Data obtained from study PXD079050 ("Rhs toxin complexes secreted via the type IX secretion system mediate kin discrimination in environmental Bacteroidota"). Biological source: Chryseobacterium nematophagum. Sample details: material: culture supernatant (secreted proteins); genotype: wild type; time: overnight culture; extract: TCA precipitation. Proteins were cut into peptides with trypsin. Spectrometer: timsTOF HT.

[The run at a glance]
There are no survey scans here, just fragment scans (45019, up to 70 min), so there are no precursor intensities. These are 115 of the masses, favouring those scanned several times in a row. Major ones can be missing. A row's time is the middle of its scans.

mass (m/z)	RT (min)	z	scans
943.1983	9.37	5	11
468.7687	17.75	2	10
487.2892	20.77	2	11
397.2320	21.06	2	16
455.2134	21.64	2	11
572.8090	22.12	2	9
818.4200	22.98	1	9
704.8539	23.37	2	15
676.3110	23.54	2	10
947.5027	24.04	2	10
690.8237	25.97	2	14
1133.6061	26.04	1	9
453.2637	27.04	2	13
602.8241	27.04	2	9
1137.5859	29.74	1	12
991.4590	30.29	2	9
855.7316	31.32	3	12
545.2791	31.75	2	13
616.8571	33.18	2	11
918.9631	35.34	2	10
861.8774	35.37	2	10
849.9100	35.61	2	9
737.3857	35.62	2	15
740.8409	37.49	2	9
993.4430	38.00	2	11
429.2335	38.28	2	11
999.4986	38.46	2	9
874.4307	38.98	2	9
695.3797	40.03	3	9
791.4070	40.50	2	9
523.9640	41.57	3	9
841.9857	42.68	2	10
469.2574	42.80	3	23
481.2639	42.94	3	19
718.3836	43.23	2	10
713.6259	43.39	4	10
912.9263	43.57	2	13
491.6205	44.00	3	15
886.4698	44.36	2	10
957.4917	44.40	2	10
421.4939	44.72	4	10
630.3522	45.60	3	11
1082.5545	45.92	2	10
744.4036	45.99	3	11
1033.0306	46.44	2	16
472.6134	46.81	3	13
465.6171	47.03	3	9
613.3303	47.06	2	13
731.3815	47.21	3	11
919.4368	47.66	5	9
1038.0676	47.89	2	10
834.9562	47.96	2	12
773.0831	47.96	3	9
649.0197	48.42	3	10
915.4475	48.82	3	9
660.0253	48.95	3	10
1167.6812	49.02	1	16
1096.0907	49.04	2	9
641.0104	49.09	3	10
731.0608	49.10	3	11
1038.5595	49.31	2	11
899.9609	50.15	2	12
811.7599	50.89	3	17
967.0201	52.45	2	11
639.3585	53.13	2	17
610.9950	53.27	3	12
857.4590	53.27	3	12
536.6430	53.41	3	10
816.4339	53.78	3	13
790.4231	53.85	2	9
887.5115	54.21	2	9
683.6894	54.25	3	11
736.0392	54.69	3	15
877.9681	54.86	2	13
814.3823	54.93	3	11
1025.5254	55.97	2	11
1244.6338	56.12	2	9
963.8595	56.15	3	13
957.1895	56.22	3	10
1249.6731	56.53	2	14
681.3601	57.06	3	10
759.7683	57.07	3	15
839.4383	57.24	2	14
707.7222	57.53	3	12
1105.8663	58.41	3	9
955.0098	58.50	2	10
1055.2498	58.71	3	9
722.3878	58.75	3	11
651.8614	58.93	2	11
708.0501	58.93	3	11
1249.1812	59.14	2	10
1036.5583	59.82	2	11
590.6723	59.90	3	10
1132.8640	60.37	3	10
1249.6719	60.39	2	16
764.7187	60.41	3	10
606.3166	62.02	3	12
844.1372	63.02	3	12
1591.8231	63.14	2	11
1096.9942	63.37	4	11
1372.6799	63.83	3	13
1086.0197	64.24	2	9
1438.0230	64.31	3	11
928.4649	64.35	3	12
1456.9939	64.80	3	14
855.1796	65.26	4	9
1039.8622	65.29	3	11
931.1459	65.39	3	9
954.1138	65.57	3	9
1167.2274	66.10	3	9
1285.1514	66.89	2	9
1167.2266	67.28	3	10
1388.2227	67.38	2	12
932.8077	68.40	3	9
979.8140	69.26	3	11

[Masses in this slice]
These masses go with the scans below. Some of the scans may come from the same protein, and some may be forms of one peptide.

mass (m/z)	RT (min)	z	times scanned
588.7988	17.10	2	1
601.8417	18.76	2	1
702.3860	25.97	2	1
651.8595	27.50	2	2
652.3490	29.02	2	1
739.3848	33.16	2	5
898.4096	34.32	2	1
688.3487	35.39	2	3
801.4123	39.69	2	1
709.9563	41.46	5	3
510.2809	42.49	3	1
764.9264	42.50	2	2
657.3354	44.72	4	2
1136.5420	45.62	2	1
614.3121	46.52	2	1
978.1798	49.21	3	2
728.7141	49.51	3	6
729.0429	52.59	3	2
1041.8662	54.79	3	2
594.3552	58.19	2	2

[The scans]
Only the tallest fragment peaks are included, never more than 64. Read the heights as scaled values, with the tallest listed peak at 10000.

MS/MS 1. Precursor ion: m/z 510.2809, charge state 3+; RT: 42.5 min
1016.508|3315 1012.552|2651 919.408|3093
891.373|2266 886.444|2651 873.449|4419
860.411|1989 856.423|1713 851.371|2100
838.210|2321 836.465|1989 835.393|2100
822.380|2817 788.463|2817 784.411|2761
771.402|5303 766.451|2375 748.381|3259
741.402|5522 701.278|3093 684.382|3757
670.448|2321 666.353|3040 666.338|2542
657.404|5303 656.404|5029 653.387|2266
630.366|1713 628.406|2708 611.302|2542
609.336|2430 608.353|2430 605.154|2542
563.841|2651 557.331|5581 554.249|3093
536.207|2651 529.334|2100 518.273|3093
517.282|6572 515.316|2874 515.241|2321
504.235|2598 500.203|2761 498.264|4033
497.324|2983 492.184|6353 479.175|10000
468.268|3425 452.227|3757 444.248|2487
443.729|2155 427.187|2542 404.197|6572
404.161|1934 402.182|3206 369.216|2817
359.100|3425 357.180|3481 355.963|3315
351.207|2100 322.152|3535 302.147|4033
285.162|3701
Candidate peptides: {"KSDLLVDQIIC[+57.0215]PK": "90%"}
From: Gliding motility protein (D1632_17910, A0A3M7L619)
Annotation:
- 357.180: internal DQI
- 404.197: y3+
- 444.248: b4+
- 517.282: y4+
- 529.334: a5+
- 557.331: b5+
- 628.406: a6+
- 630.366: y5+
- 656.404: b6+
- 741.402: y6-NH3+
- 856.423: y7-NH3+
- 873.449: y7+

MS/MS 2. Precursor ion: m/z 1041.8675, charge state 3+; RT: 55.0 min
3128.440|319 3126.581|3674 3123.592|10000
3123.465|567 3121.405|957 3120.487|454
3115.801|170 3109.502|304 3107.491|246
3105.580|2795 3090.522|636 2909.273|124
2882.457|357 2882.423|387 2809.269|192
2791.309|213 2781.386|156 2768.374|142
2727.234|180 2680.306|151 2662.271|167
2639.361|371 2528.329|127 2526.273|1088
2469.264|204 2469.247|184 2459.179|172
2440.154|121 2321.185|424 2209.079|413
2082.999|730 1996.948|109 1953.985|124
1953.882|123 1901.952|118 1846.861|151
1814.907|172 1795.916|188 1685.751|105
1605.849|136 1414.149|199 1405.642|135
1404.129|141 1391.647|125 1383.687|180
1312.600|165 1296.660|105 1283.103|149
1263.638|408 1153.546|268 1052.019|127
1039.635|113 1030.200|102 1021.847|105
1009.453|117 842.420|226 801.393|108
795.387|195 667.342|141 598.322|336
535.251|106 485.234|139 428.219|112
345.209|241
Candidate peptides: {"QINELGFINENFVHSNNNPSGILNIPTK": "90%"}
From: Gliding motility protein (D1632_17910, A0A3M7L619)
Annotation:
- 345.209: y3+
- 485.234: b4+
- 598.322: b5+
- 1039.635: y10+
- 1263.638: y23++
- 1605.849: y15+
- 1953.882: b17-NH3+
- 2209.079: y20+
- 2469.247: y22+
- 2526.273: y23+
- 2639.361: y24+
- 2768.374: y25+
- 2882.457: y26+
- 3123.592: prec+

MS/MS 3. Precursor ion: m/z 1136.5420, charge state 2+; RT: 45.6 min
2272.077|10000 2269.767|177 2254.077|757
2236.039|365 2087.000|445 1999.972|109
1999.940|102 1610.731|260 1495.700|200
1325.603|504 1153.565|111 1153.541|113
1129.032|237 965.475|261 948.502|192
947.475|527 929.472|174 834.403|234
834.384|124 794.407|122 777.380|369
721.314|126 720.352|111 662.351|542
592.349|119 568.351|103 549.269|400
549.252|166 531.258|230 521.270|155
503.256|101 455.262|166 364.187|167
Candidate peptides: {"GQSYIIDGIGDSTGNSDGFIGAK": "99%"}
From: Gliding motility protein (D1632_17910, A0A3M7L619)
Annotation:
- 364.187: internal SYI
- 521.270: a5+
- 531.258: b5-H2O+
- 549.269: b5+
- 592.349: y6+
- 662.351: b6+
- 777.380: b7+
- 794.407: y8+
- 834.403: b8+
- 929.472: b9-H2O+
- 947.475: b9+
- 965.475: y10+
- 1153.541: y12+
- 1325.603: y14+
- 1495.700: y16+
- 1610.731: y17+
- 1999.972: y20+
- 2087.000: y21+
- 2272.077: prec+

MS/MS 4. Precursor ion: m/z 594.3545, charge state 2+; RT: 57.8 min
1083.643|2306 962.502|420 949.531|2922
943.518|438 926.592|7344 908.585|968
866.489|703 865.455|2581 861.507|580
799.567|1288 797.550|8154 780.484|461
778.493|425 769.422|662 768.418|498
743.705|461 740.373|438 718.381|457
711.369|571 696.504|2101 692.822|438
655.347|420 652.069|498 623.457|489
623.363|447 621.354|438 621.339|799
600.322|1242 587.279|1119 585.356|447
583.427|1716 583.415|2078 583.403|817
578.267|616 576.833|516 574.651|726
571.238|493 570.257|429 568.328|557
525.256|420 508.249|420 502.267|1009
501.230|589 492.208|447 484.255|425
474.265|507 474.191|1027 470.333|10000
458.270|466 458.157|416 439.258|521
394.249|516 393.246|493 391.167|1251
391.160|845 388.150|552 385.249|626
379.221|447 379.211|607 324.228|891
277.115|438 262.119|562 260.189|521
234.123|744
Candidate peptides: {"NFETLIPLLK": "99%"}
From: Adenine deaminase (ade, A0A3M7TGI9)
Annotation:
- 234.123: a2+
- 262.119: b2+
- 324.228: internal LIP
- 391.160: b3+
- 470.333: y4+
- 474.191: b4-H2O+
- 492.208: b4+
- 583.415: y5+
- 585.356: prec-H2O++
- 587.279: b5-H2O+
- 696.504: y6+
- 718.381: b6+
- 797.550: y7+
- 908.585: y8-H2O+
- 926.592: y8+

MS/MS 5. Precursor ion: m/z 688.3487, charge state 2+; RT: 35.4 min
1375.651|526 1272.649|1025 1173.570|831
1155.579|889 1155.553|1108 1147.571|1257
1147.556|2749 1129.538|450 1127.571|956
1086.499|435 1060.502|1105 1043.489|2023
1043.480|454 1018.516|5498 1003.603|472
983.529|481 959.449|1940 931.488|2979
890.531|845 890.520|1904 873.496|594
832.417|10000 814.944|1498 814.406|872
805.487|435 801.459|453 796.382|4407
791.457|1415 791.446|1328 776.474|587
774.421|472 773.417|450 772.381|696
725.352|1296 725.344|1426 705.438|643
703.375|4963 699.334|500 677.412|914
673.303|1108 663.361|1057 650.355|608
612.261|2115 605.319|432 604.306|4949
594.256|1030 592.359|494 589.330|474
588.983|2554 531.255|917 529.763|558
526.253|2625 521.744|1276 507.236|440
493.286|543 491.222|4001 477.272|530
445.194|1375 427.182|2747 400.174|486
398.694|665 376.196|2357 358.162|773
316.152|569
Candidate peptides: no peptide assigned
Several fragments fit a peptide of similar m/z: NIESVEVIDGSGR, 2+, precursor 687.85. Ions: y4+ 376.196, y5+ 491.222, y6+ 604.306, y7+ 703.375, y8+ 832.417, y9+ 931.488, y10+ 1018.516, y11+ 1147.556

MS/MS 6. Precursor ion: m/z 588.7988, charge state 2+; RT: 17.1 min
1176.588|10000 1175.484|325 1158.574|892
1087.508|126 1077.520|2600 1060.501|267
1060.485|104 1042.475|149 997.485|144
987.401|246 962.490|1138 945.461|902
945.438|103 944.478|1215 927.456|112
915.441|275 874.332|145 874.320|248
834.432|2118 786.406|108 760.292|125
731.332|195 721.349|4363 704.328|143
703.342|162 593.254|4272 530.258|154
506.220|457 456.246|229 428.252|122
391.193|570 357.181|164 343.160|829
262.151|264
Candidate peptides: {"VDQLKSDQ[+0.9840]SR": "99%"}
From: Keratin, type II cytoskeletal 1 (KRT1, P04264, Homo sapiens) (or a close relative), a common contaminant
Annotation:
- 262.151: y2+
- 343.160: b3+
- 391.193: y3+
- 428.252: a4+
- 456.246: b4+
- 506.220: y4+
- 530.258: y9-H2O++
- 593.254: y5+
- 703.342: y6-H2O+
- 704.328: y6-NH3+
- 721.349: y6+
- 786.406: b7+
- 834.432: y7+
- 915.441: b8+
- 944.478: y8-H2O+
- 945.461: y8-NH3+
- 962.490: y8+
- 1060.485: y9-NH3+
- 1077.520: y9+
- 1176.588: prec+

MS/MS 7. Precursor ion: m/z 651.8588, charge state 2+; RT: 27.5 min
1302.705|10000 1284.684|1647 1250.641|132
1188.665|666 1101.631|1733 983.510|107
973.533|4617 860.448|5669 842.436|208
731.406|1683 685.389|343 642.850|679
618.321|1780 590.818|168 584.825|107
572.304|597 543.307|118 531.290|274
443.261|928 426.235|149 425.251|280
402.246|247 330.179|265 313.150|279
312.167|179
Candidate peptides: {"NSKIEISELNR": "99%"}
From: Keratin, type II cytoskeletal 1 (KRT1, P04264, Homo sapiens) (or a close relative), a common contaminant
Annotation:
- 312.167: b3-H2O+
- 313.150: b3-NH3+
- 330.179: b3+
- 402.246: y3+
- 425.251: b4-H2O+
- 426.235: b4-NH3+
- 443.261: b4+
- 531.290: y4+
- 572.304: b5+
- 618.321: y5+
- 642.850: prec-H2O++
- 685.389: b6+
- 731.406: y6+
- 842.436: y7-H2O+
- 860.448: y7+
- 973.533: y8+
- 1101.631: y9+
- 1188.665: y10+
- 1302.705: prec+

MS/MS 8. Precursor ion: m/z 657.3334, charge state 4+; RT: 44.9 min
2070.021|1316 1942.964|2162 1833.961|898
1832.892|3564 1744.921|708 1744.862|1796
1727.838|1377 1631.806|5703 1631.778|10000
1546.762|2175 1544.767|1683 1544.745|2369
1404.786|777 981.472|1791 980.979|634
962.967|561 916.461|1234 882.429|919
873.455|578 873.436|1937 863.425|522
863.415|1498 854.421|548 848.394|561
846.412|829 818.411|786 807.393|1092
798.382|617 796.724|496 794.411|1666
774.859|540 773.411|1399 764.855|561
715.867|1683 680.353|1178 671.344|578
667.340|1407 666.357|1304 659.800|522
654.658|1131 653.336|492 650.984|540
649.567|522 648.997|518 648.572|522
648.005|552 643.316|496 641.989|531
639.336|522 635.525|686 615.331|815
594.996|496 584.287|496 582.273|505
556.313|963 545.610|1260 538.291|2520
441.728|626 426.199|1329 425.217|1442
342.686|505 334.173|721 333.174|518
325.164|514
Candidate peptides: {"[-17.0265]-QISNLQQSISDAEQRGENALKDAK": "90%"}
From: Keratin, type II cytoskeletal 1 (KRT1, P04264, Homo sapiens) (or a close relative), a common contaminant
Annotation:
- 333.174: y3+
- 426.199: b4+
- 615.331: y11++
- 667.340: b6+
- 671.344: y12-NH3++
- 807.393: y15-H2O++
- 882.429: b8+
- 916.461: y17++
- 1544.767: y14+
- 1631.806: y15+
- 1727.838: y16-NH3+
- 1744.862: y16+
- 1942.964: y18-NH3+
- 2070.021: y19-H2O+

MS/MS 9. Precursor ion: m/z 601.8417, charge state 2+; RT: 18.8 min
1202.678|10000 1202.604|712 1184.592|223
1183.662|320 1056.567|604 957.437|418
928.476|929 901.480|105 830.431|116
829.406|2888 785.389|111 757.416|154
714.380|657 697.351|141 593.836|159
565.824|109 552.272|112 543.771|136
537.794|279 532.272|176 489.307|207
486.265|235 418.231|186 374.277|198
Candidate peptides: {"LRSEIDN[+0.9840]VKK": "99%"}
From: Keratin, type II cytoskeletal 1 (KRT1, P04264, Homo sapiens) (or a close relative), a common contaminant
Annotation:
- 374.277: y3+
- 486.265: b4+
- 489.307: y4+
- 697.351: b6-NH3+
- 714.380: b6+
- 829.406: b7+
- 928.476: b8+
- 1056.567: b9+
- 1202.678: prec+

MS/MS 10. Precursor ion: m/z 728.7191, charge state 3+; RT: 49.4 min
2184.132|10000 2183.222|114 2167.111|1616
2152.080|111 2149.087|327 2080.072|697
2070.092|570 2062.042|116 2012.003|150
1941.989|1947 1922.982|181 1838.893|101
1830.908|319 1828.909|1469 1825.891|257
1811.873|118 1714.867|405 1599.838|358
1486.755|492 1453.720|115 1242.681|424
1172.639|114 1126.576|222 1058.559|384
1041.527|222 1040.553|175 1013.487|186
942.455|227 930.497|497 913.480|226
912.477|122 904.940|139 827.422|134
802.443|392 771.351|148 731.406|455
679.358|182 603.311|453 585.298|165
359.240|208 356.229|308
Candidate peptides: {"NKLNDLEDALQQAKEDLAR": "99%"}
From: Keratin, type II cytoskeletal 1 (KRT1, P04264, Homo sapiens) (or a close relative), a common contaminant
Annotation:
- 356.229: b3+
- 359.240: y3+
- 585.298: b5+
- 603.311: y5+
- 679.358: y12++
- 731.406: y6+
- 802.443: y7+
- 827.422: b7+
- 904.940: b16-NH3++
- 913.480: y8-NH3+
- 930.497: y8+
- 942.455: b8+
- 1013.487: b9+
- 1040.553: y9-H2O+
- 1041.527: y9-NH3+
- 1058.559: y9+
- 1126.576: b10+
- 1242.681: y11+
- 1453.720: b13+
- 1486.755: y13+
- 1599.838: y14+
- 1714.867: y15+
- 1811.873: y16-NH3+
- 1825.891: b16+
- 1828.909: y16+
- 1941.989: y17+
- 2070.092: y18+
- 2184.132: prec+

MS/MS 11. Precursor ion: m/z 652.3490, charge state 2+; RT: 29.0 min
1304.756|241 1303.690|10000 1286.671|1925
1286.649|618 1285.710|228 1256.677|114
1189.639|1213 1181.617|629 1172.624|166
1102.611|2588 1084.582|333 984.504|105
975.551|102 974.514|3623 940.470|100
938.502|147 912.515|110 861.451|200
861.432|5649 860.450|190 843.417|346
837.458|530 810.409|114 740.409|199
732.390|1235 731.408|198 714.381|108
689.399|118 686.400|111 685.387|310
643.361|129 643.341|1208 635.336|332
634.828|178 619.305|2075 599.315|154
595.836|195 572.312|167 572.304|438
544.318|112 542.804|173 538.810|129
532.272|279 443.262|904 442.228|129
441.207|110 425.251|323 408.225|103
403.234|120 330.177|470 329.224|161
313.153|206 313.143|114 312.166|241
Relative to scan 7, the neutral mass is about 0.98 Da heavier. The peaks in common include scan 7's b3+, b4+, b5+ and b6+. Shifted by that mass: that scan's y3+ to 403.234, y4+ to 532.272, y5+ to 619.305, y6+ to 732.390, y7+ to 861.432.
Candidate peptides: {"NSKIEISELN[+0.9840]R": "95%"}
From: Keratin, type II cytoskeletal 1 (KRT1, P04264, Homo sapiens) (or a close relative), a common contaminant
Annotation:
- 312.166: b3-H2O+
- 313.153: b3-NH3+
- 330.177: b3+
- 403.234: y3+
- 425.251: b4-H2O+
- 442.228: b8-H2O++
- 443.262: b4+
- 532.272: y4+
- 542.804: y9-H2O++
- 572.304: b5+
- 619.305: y5+
- 643.341: prec-H2O++
- 685.387: b6+
- 714.381: y6-H2O+
- 732.390: y6+
- 843.417: y7-H2O+
- 861.432: y7+
- 974.514: y8+
- 1102.611: y9+
- 1172.624: y10-NH3+
- 1189.639: y10+
- 1303.690: prec+

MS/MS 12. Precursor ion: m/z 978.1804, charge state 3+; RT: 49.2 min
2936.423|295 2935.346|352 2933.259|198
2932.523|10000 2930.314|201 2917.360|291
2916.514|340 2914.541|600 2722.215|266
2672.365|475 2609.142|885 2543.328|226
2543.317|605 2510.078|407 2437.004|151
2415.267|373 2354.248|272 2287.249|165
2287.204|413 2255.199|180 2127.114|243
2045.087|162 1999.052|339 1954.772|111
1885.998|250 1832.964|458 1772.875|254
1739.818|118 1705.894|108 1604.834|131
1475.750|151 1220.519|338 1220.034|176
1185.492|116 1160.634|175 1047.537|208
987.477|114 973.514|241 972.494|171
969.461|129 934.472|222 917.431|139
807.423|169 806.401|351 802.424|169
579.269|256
Candidate peptides: {"FLEQQNQVLQTKWELLQQVDTSTR": "99%"}
From: Keratin, type II cytoskeletal 1 (KRT1, P04264, Homo sapiens) (or a close relative), a common contaminant
Annotation:
- 579.269: y5+
- 802.424: y13++
- 806.401: y7+
- 917.431: y8-NH3+
- 934.472: y8+
- 969.461: b8-H2O+
- 972.494: prec-NH3+++
- 973.514: y16++
- 987.477: b8+
- 1047.537: y9+
- 1160.634: y10+
- 1475.750: y12+
- 1772.875: b14+
- 1832.964: y15+
- 1885.998: b15+
- 1999.052: b16+
- 2045.087: y17+
- 2127.114: b17+
- 2255.199: b18+
- 2287.204: y19+
- 2354.248: b19+
- 2415.267: y20+
- 2543.317: y21+
- 2672.365: y22+
- 2932.523: prec+

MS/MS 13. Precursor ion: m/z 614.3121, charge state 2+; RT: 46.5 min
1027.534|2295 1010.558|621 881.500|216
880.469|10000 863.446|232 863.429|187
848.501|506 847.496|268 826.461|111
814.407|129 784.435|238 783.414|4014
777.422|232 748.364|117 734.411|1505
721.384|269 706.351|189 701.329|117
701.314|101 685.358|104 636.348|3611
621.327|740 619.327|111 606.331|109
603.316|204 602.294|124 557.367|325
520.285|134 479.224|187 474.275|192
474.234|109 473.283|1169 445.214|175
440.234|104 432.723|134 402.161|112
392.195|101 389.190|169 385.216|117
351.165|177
Candidate peptides: {"AEFPFYANLR": "99%"}
From: Gliding motility protein (D1632_17910, A0A3M7L619)
Annotation:
- 385.216: y3-NH3+
- 392.195: internal FPF
- 473.283: y4+
- 619.327: y5-NH3+
- 636.348: y5+
- 706.351: internal PFYANL
- 783.414: y6+
- 863.446: y7-NH3+
- 880.469: y7+
- 1027.534: y8+
Looks chimeric with: SGAYLLTLEMK, 2+, precursor 613.33. Ions: y5+ 621.327, y6+ 734.411, y7+ 847.496, y8+ 1010.558

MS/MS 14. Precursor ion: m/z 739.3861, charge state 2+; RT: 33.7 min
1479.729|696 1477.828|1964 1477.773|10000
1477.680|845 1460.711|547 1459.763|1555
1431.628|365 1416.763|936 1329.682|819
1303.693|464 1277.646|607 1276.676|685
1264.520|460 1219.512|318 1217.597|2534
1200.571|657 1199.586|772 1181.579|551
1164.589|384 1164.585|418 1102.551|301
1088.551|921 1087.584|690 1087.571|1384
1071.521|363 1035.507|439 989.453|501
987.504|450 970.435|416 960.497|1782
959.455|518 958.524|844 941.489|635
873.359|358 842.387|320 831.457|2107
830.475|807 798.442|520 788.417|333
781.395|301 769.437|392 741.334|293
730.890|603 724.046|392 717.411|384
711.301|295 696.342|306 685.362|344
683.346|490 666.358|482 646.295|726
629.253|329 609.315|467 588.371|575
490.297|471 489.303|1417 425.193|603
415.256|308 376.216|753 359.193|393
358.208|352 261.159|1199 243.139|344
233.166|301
Relative to scan 12, this peptide measures about 1454.76 Da lighter. Shifted by that mass: that scan's y20+ to 960.497 (y8+ here), y21+ to 1088.551 (y9+ here), y22+ to 1217.597 (y10+ here).
Candidate peptides: {"FLEQQ[+0.9840]NQ[+0.9840]VLQTK": "95%"}
From: Keratin, type II cytoskeletal 1 (KRT1, P04264, Homo sapiens) (or a close relative), a common contaminant
Annotation:
- 233.166: a2+
- 261.159: b2+
- 358.208: y3-H2O+
- 359.193: y3-NH3+
- 376.216: y3+
- 489.303: y4+
- 588.371: y5+
- 717.411: y6+
- 831.457: y7+
- 873.359: b7-NH3+
- 960.497: y8+
- 989.453: b8+
- 1071.521: y9-NH3+
- 1088.551: y9+
- 1102.551: b9+
- 1199.586: y10-H2O+
- 1200.571: y10-NH3+
- 1217.597: y10+

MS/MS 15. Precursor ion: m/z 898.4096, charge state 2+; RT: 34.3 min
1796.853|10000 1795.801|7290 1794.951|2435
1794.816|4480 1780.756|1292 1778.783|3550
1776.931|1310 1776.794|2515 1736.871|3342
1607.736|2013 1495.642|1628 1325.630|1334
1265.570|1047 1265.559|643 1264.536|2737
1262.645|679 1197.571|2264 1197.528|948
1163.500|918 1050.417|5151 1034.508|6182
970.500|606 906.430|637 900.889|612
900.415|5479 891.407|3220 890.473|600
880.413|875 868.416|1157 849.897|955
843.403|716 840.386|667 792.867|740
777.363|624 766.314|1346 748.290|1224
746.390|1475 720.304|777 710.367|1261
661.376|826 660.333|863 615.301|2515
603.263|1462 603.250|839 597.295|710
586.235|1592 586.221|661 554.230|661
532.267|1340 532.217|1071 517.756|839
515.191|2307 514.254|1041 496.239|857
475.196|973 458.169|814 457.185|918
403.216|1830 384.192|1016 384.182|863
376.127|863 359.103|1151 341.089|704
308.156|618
Candidate peptides: {"TSLTETIC[+57.0215]DDDLNGNK": "90%"}
From: Gliding motility protein (D1632_17910, A0A3M7L619)
Annotation:
- 403.216: b4+
- 514.254: b5-H2O+
- 532.267: b5+
- 615.301: b6-H2O+
- 660.333: y6+
- 746.390: b7+
- 906.430: b8+
- 1050.417: y9+
- 1163.500: y10+
- 1264.536: y11+
- 1607.736: y14+
- 1795.801: prec+

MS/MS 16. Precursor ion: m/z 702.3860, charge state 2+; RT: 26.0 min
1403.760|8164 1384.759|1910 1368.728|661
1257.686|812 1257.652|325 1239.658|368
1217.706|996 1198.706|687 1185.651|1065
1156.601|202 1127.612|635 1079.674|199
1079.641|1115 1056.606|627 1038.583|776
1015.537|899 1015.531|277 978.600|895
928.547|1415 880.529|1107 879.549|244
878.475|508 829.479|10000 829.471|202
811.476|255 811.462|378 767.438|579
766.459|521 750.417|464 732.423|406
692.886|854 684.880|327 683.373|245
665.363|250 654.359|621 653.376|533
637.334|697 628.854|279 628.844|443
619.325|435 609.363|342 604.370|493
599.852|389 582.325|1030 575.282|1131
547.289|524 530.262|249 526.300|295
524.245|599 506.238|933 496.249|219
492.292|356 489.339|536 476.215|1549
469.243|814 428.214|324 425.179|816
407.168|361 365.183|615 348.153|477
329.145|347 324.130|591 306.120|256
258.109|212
Candidate peptides: {"FAEQVPQDKITK": "99%"}
From: Trigger factor (D1631_06480, A0A3M7LB21)
Annotation:
- 329.145: internal AEQ
- 348.153: b3+
- 428.214: internal AEQV
- 469.243: internal PQDK
- 476.215: b4+
- 489.339: y4+
- 547.289: a5+
- 575.282: b5+
- 582.325: internal PQDKI
- 604.370: y5+
- 628.844: y11++
- 683.373: internal PQDKIT
- 732.423: y6+
- 811.462: y7-H2O+
- 829.479: y7+
- 928.547: y8+
- 1038.583: y9-H2O+
- 1056.606: y9+
- 1156.601: b10+
- 1185.651: y10+
- 1257.652: b11+
- 1403.760: prec+

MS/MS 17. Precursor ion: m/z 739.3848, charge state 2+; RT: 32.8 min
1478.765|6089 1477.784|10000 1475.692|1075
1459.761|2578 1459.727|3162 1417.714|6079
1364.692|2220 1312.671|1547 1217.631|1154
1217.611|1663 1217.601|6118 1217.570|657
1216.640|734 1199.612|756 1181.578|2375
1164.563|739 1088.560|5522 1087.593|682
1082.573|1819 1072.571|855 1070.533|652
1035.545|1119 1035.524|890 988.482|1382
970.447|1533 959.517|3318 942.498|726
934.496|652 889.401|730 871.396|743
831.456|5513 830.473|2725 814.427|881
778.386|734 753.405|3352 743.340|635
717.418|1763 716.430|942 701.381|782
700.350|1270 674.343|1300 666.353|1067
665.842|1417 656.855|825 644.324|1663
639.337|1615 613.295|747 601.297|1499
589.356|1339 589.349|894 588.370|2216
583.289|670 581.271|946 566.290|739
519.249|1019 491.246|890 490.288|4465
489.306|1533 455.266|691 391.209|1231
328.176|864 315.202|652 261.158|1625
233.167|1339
The same precursor as scan 14. A modification may sit on another residue here, which would move the fragments between the two sites. Recurring here: scan 14's b2+, y6+, y7+, y9+ and y10+.
Candidate peptides: {"FLEQ[+0.9840]QNQVLQ[+0.9840]TK": "99%"}
From: Keratin, type II cytoskeletal 1 (KRT1, P04264, Homo sapiens) (or a close relative), a common contaminant
Annotation:
- 233.167: a2+
- 261.158: b2+
- 490.288: y4+
- 519.249: b4+
- 589.356: y5+
- 665.842: y11++
- 717.418: y6+
- 743.340: b6-H2O+
- 814.427: y7-NH3+
- 831.456: y7+
- 871.396: b7-H2O+
- 889.401: b7+
- 942.498: y8-NH3+
- 959.517: y8+
- 970.447: b8-H2O+
- 988.482: b8+
- 1070.533: y9-H2O+
- 1088.560: y9+
- 1199.612: y10-H2O+
- 1217.601: y10+
- 1312.671: y11-H2O+

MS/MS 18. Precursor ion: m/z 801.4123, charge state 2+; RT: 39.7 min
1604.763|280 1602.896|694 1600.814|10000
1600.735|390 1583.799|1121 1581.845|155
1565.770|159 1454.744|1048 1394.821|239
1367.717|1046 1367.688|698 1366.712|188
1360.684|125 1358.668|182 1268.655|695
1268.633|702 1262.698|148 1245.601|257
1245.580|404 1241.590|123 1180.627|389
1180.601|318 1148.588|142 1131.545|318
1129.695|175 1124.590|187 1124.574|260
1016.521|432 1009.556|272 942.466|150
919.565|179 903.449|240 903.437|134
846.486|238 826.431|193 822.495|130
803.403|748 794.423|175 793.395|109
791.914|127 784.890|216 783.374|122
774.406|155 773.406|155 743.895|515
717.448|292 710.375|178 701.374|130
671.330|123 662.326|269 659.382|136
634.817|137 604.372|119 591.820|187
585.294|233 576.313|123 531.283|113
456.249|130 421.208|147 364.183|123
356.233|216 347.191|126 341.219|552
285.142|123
Candidate peptides: {"NKLNDLEDALQQ[+0.9840]AK via the M+1 peak": "90%"}
From: Keratin, type II cytoskeletal 1 (KRT1, P04264, Homo sapiens) (or a close relative), a common contaminant
Annotation:
- 347.191: y3+
- 356.233: b3+
- 585.294: b5+
- 659.382: y6+
- 671.330: y12-NH3++
- 743.895: y13++
- 774.406: y7+
- 791.914: prec-H2O++
- 903.437: y8+
- 942.466: b8+
- 1016.521: y9+
- 1131.545: y10+
- 1245.601: y11+
- 1358.668: y12+
- 1600.814: prec+

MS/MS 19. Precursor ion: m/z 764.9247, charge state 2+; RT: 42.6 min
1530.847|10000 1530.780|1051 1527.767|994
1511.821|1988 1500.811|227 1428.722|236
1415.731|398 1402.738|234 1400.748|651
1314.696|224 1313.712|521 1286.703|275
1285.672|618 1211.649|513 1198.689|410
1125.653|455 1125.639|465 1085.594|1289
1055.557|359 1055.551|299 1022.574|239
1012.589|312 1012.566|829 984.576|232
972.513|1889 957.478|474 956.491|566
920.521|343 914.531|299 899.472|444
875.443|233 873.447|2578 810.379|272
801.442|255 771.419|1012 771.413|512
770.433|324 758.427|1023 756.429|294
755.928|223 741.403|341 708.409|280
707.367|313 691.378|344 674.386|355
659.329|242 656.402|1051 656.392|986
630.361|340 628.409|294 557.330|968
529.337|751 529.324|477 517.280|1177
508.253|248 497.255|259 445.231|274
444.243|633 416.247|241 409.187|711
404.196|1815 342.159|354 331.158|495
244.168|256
The same neutral mass as scan 1, at another charge and at about the same time. The peaks in common include that scan's b4+, b5+, b6+, y3+, y4+, y5+ and y7+.
Candidate peptides: {"KSDLLVDQIIC[+57.0215]PK": "99%"}
From: Gliding motility protein (D1632_17910, A0A3M7L619)
Annotation:
- 244.168: y2+
- 331.158: b3+
- 404.196: y3+
- 416.247: a4+
- 444.243: b4+
- 517.280: y4+
- 529.337: a5+
- 557.330: b5+
- 630.361: y5+
- 656.402: b6+
- 741.403: y6-NH3+
- 755.928: prec-H2O++
- 756.429: prec-H2O++ iso1
- 758.427: y6+
- 771.419: b7+
- 873.447: y7+
- 899.472: b8+
- 972.513: y8+
- 984.576: a9+
- 1012.566: b9+
- 1085.594: y9+
- 1125.653: b10+
- 1198.689: y10+
- 1285.672: b11+
- 1313.712: y11+
- 1400.748: y12+

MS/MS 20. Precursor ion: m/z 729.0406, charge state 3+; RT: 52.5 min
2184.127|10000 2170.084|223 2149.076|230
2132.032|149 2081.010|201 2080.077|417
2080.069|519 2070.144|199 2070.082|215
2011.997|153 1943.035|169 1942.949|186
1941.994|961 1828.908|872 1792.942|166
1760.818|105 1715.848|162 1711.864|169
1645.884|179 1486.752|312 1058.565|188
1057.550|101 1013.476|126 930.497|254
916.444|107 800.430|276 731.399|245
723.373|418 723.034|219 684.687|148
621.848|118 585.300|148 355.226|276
Candidate peptides: {"N[+0.9840]KLNDLEDALQQAKEDLAR": "30%", "something else": "70%"}
From: Keratin, type II cytoskeletal 1 (KRT1, P04264, Homo sapiens) (or a close relative), a common contaminant, if the peptide is right
Annotation:
- 585.300: y5-H2O+
- 621.848: y11++
- 723.034: prec-H2O+++
- 723.373: prec-NH3+++
- 731.399: y6+
- 800.430: y14++
- 930.497: y8+
- 1058.565: y9+
- 1486.752: y13+
- 1711.864: b15+
- 1828.908: y16+
- 1941.994: y17+
- 2070.082: y18+

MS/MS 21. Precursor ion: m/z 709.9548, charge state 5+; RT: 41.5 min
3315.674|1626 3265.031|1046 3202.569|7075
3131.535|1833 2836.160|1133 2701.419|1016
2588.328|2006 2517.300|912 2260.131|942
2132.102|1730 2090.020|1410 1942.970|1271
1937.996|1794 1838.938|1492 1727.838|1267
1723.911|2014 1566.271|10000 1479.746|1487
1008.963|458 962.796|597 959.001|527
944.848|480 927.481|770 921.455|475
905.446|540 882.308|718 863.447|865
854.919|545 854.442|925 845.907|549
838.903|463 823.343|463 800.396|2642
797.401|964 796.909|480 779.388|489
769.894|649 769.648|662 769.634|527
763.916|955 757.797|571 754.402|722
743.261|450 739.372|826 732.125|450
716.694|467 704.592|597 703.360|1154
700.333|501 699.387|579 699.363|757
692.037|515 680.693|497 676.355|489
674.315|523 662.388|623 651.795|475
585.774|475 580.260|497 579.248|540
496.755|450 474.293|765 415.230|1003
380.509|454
Candidate peptides: {"ETLAGDEELAKELGFSKEEVEHLHHNEVEVK": "90%"}
From: Trigger factor (D1631_06480, A0A3M7LB21)
Annotation:
- 474.293: y4+
- 699.363: y6-H2O+
- 845.907: b16++
- 854.442: y7+
- 863.447: y22+++
- 1566.271: y27++
- 1727.838: y14+
- 1838.938: y15-NH3+
- 1942.970: y16+
- 2090.020: y17+
- 2260.131: y19+
- 2517.300: y21+
- 2588.328: y22+
- 2701.419: y23+
- 3131.535: y27+
- 3202.569: y28+
- 3315.674: y29+

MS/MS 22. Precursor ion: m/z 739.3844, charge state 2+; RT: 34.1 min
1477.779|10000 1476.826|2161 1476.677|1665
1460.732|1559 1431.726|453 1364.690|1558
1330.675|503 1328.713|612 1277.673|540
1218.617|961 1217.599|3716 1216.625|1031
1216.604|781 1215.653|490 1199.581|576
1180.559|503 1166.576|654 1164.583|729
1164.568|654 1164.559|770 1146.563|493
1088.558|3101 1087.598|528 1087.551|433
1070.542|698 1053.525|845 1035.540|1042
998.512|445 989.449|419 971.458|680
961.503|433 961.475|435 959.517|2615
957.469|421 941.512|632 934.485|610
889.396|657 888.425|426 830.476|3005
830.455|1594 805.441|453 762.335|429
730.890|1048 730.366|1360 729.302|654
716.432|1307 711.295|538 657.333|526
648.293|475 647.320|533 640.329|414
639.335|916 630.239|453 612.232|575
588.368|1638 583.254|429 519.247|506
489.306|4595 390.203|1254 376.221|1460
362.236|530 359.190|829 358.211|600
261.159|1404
The same precursor as scan 17. A modification may sit on another residue here, which would move the fragments between the two sites. The peaks in common include scan 17's b2+, b4+, y8+, y9+ and y10+.
Candidate peptides: {"FLEQ[+0.9840]Q[+0.9840]NQVLQTK": "98%"}
From: Keratin, type II cytoskeletal 1 (KRT1, P04264, Homo sapiens) (or a close relative), a common contaminant
Annotation:
- 261.159: b2+
- 358.211: y3-H2O+
- 359.190: y3-NH3+
- 376.221: y3+
- 390.203: b3+
- 489.306: y4+
- 519.247: b4+
- 588.368: y5+
- 648.293: b5+
- 657.333: y11-NH3++
- 716.432: y6+
- 730.366: prec-H2O++
- 762.335: b6+
- 830.476: y7+
- 941.512: y8-H2O+
- 959.517: y8+
- 971.458: b8-H2O+
- 989.449: b8+
- 1070.542: y9-H2O+
- 1088.558: y9+
- 1199.581: y10-H2O+
- 1217.599: y10+
- 1330.675: y11+

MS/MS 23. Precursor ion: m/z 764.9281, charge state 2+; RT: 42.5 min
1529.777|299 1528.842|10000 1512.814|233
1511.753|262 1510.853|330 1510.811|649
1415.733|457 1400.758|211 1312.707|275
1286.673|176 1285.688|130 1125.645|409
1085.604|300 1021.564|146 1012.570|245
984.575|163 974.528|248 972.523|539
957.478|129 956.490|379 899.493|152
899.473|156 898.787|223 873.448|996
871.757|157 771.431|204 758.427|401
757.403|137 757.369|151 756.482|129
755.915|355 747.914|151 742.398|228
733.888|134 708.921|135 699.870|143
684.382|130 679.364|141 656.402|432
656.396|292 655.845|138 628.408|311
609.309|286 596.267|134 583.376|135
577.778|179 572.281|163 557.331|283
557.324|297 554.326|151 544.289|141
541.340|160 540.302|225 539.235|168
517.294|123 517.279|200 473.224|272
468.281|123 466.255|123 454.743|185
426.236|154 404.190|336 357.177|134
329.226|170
The same precursor as scan 19 and at about the same time. Shared peaks include scan 19's b11+, y3+, y4+, y6+, y7+, y8+, y9+ and y12+.
Candidate peptides: {"KSDLLVDQIIC[+57.0215]PK": "99%"}
From: Gliding motility protein (D1632_17910, A0A3M7L619)
Annotation:
- 357.177: internal DQI
- 404.190: y3+
- 426.236: b4-H2O+
- 517.279: y4+
- 540.302: b5-NH3+
- 554.326: b10-H2O++
- 557.331: b5+
- 628.408: a6+
- 656.396: b6+
- 755.915: prec-H2O++
- 758.427: y6+
- 771.431: b7+
- 873.448: y7+
- 899.473: b8+
- 972.523: y8+
- 984.575: a9+
- 1012.570: b9+
- 1085.604: y9+
- 1125.645: b10+
- 1285.688: b11+
- 1400.758: y12+
- 1528.842: prec+

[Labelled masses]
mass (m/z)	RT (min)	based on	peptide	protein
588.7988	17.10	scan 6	VDQLKSDQ[+0.9840]SR	KRT1 of Homo sapiens (or a close relative), a contaminant
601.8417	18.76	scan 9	LRSEIDN[+0.9840]VKK	KRT1 of Homo sapiens (or a close relative), a contaminant
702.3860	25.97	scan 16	FAEQVPQDKITK	Trigger factor (A0A3M7LB21)
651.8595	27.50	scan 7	NSKIEISELNR	KRT1 of Homo sapiens (or a close relative), a contaminant
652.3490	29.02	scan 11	NSKIEISELN[+0.9840]R	KRT1 of Homo sapiens (or a close relative), a contaminant
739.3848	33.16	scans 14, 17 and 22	FLEQ[+0.9840]QNQVLQ[+0.9840]TK	KRT1 of Homo sapiens (or a close relative), a contaminant
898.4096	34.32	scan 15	TSLTETIC[+57.0215]DDDLNGNK	Gliding motility protein (A0A3M7L619)
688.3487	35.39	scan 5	no label	-
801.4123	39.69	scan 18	NKLNDLEDALQQ[+0.9840]AK via the M+1 peak	KRT1 of Homo sapiens (or a close relative), a contaminant
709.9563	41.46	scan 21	ETLAGDEELAKELGFSKEEVEHLHHNEVEVK	Trigger factor (A0A3M7LB21)
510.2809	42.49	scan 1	KSDLLVDQIIC[+57.0215]PK	Gliding motility protein (A0A3M7L619)
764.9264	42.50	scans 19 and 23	KSDLLVDQIIC[+57.0215]PK	Gliding motility protein (A0A3M7L619)
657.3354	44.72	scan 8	[-17.0265]-QISNLQQSISDAEQRGENALKDAK	KRT1 of Homo sapiens (or a close relative), a contaminant
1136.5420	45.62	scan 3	GQSYIIDGIGDSTGNSDGFIGAK	Gliding motility protein (A0A3M7L619)
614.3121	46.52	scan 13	AEFPFYANLR	Gliding motility protein (A0A3M7L619)
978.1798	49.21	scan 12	FLEQQNQVLQTKWELLQQVDTSTR	KRT1 of Homo sapiens (or a close relative), a contaminant
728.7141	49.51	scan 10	NKLNDLEDALQQAKEDLAR	KRT1 of Homo sapiens (or a close relative), a contaminant
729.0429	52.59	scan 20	N[+0.9840]KLNDLEDALQQAKEDLAR (only a guess)	KRT1 of Homo sapiens (or a close relative), a contaminant, if the peptide is right
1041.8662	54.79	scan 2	QINELGFINENFVHSNNNPSGILNIPTK	Gliding motility protein (A0A3M7L619)
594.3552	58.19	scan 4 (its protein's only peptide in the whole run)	NFETLIPLLK	ade (rests on one peptide)

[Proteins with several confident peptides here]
- Scans 1, 2, 3, 13, 15, 19 and 23: 5 peptides of Gliding motility protein (D1632_17910, A0A3M7L619). These scans cover residues 104-113, 194-216, 363-390, 820-835 and 907-919 of its 1132 residues.
- Scans 6, 7, 8, 9, 10, 11, 12, 14, 17, 18 and 22: 8 peptides of Keratin, type II cytoskeletal 1 (KRT1, P04264, Homo sapiens), a common contaminant. These scans cover residues 200-223, 242-251, 393-403 and 408-460 of its 644 residues. Scan 20 may belong here too.
- Scans 16 and 21: 2 peptides of Trigger factor (D1631_06480, A0A3M7LB21). These scans cover residues 149-160 and 214-244 of its 444 residues.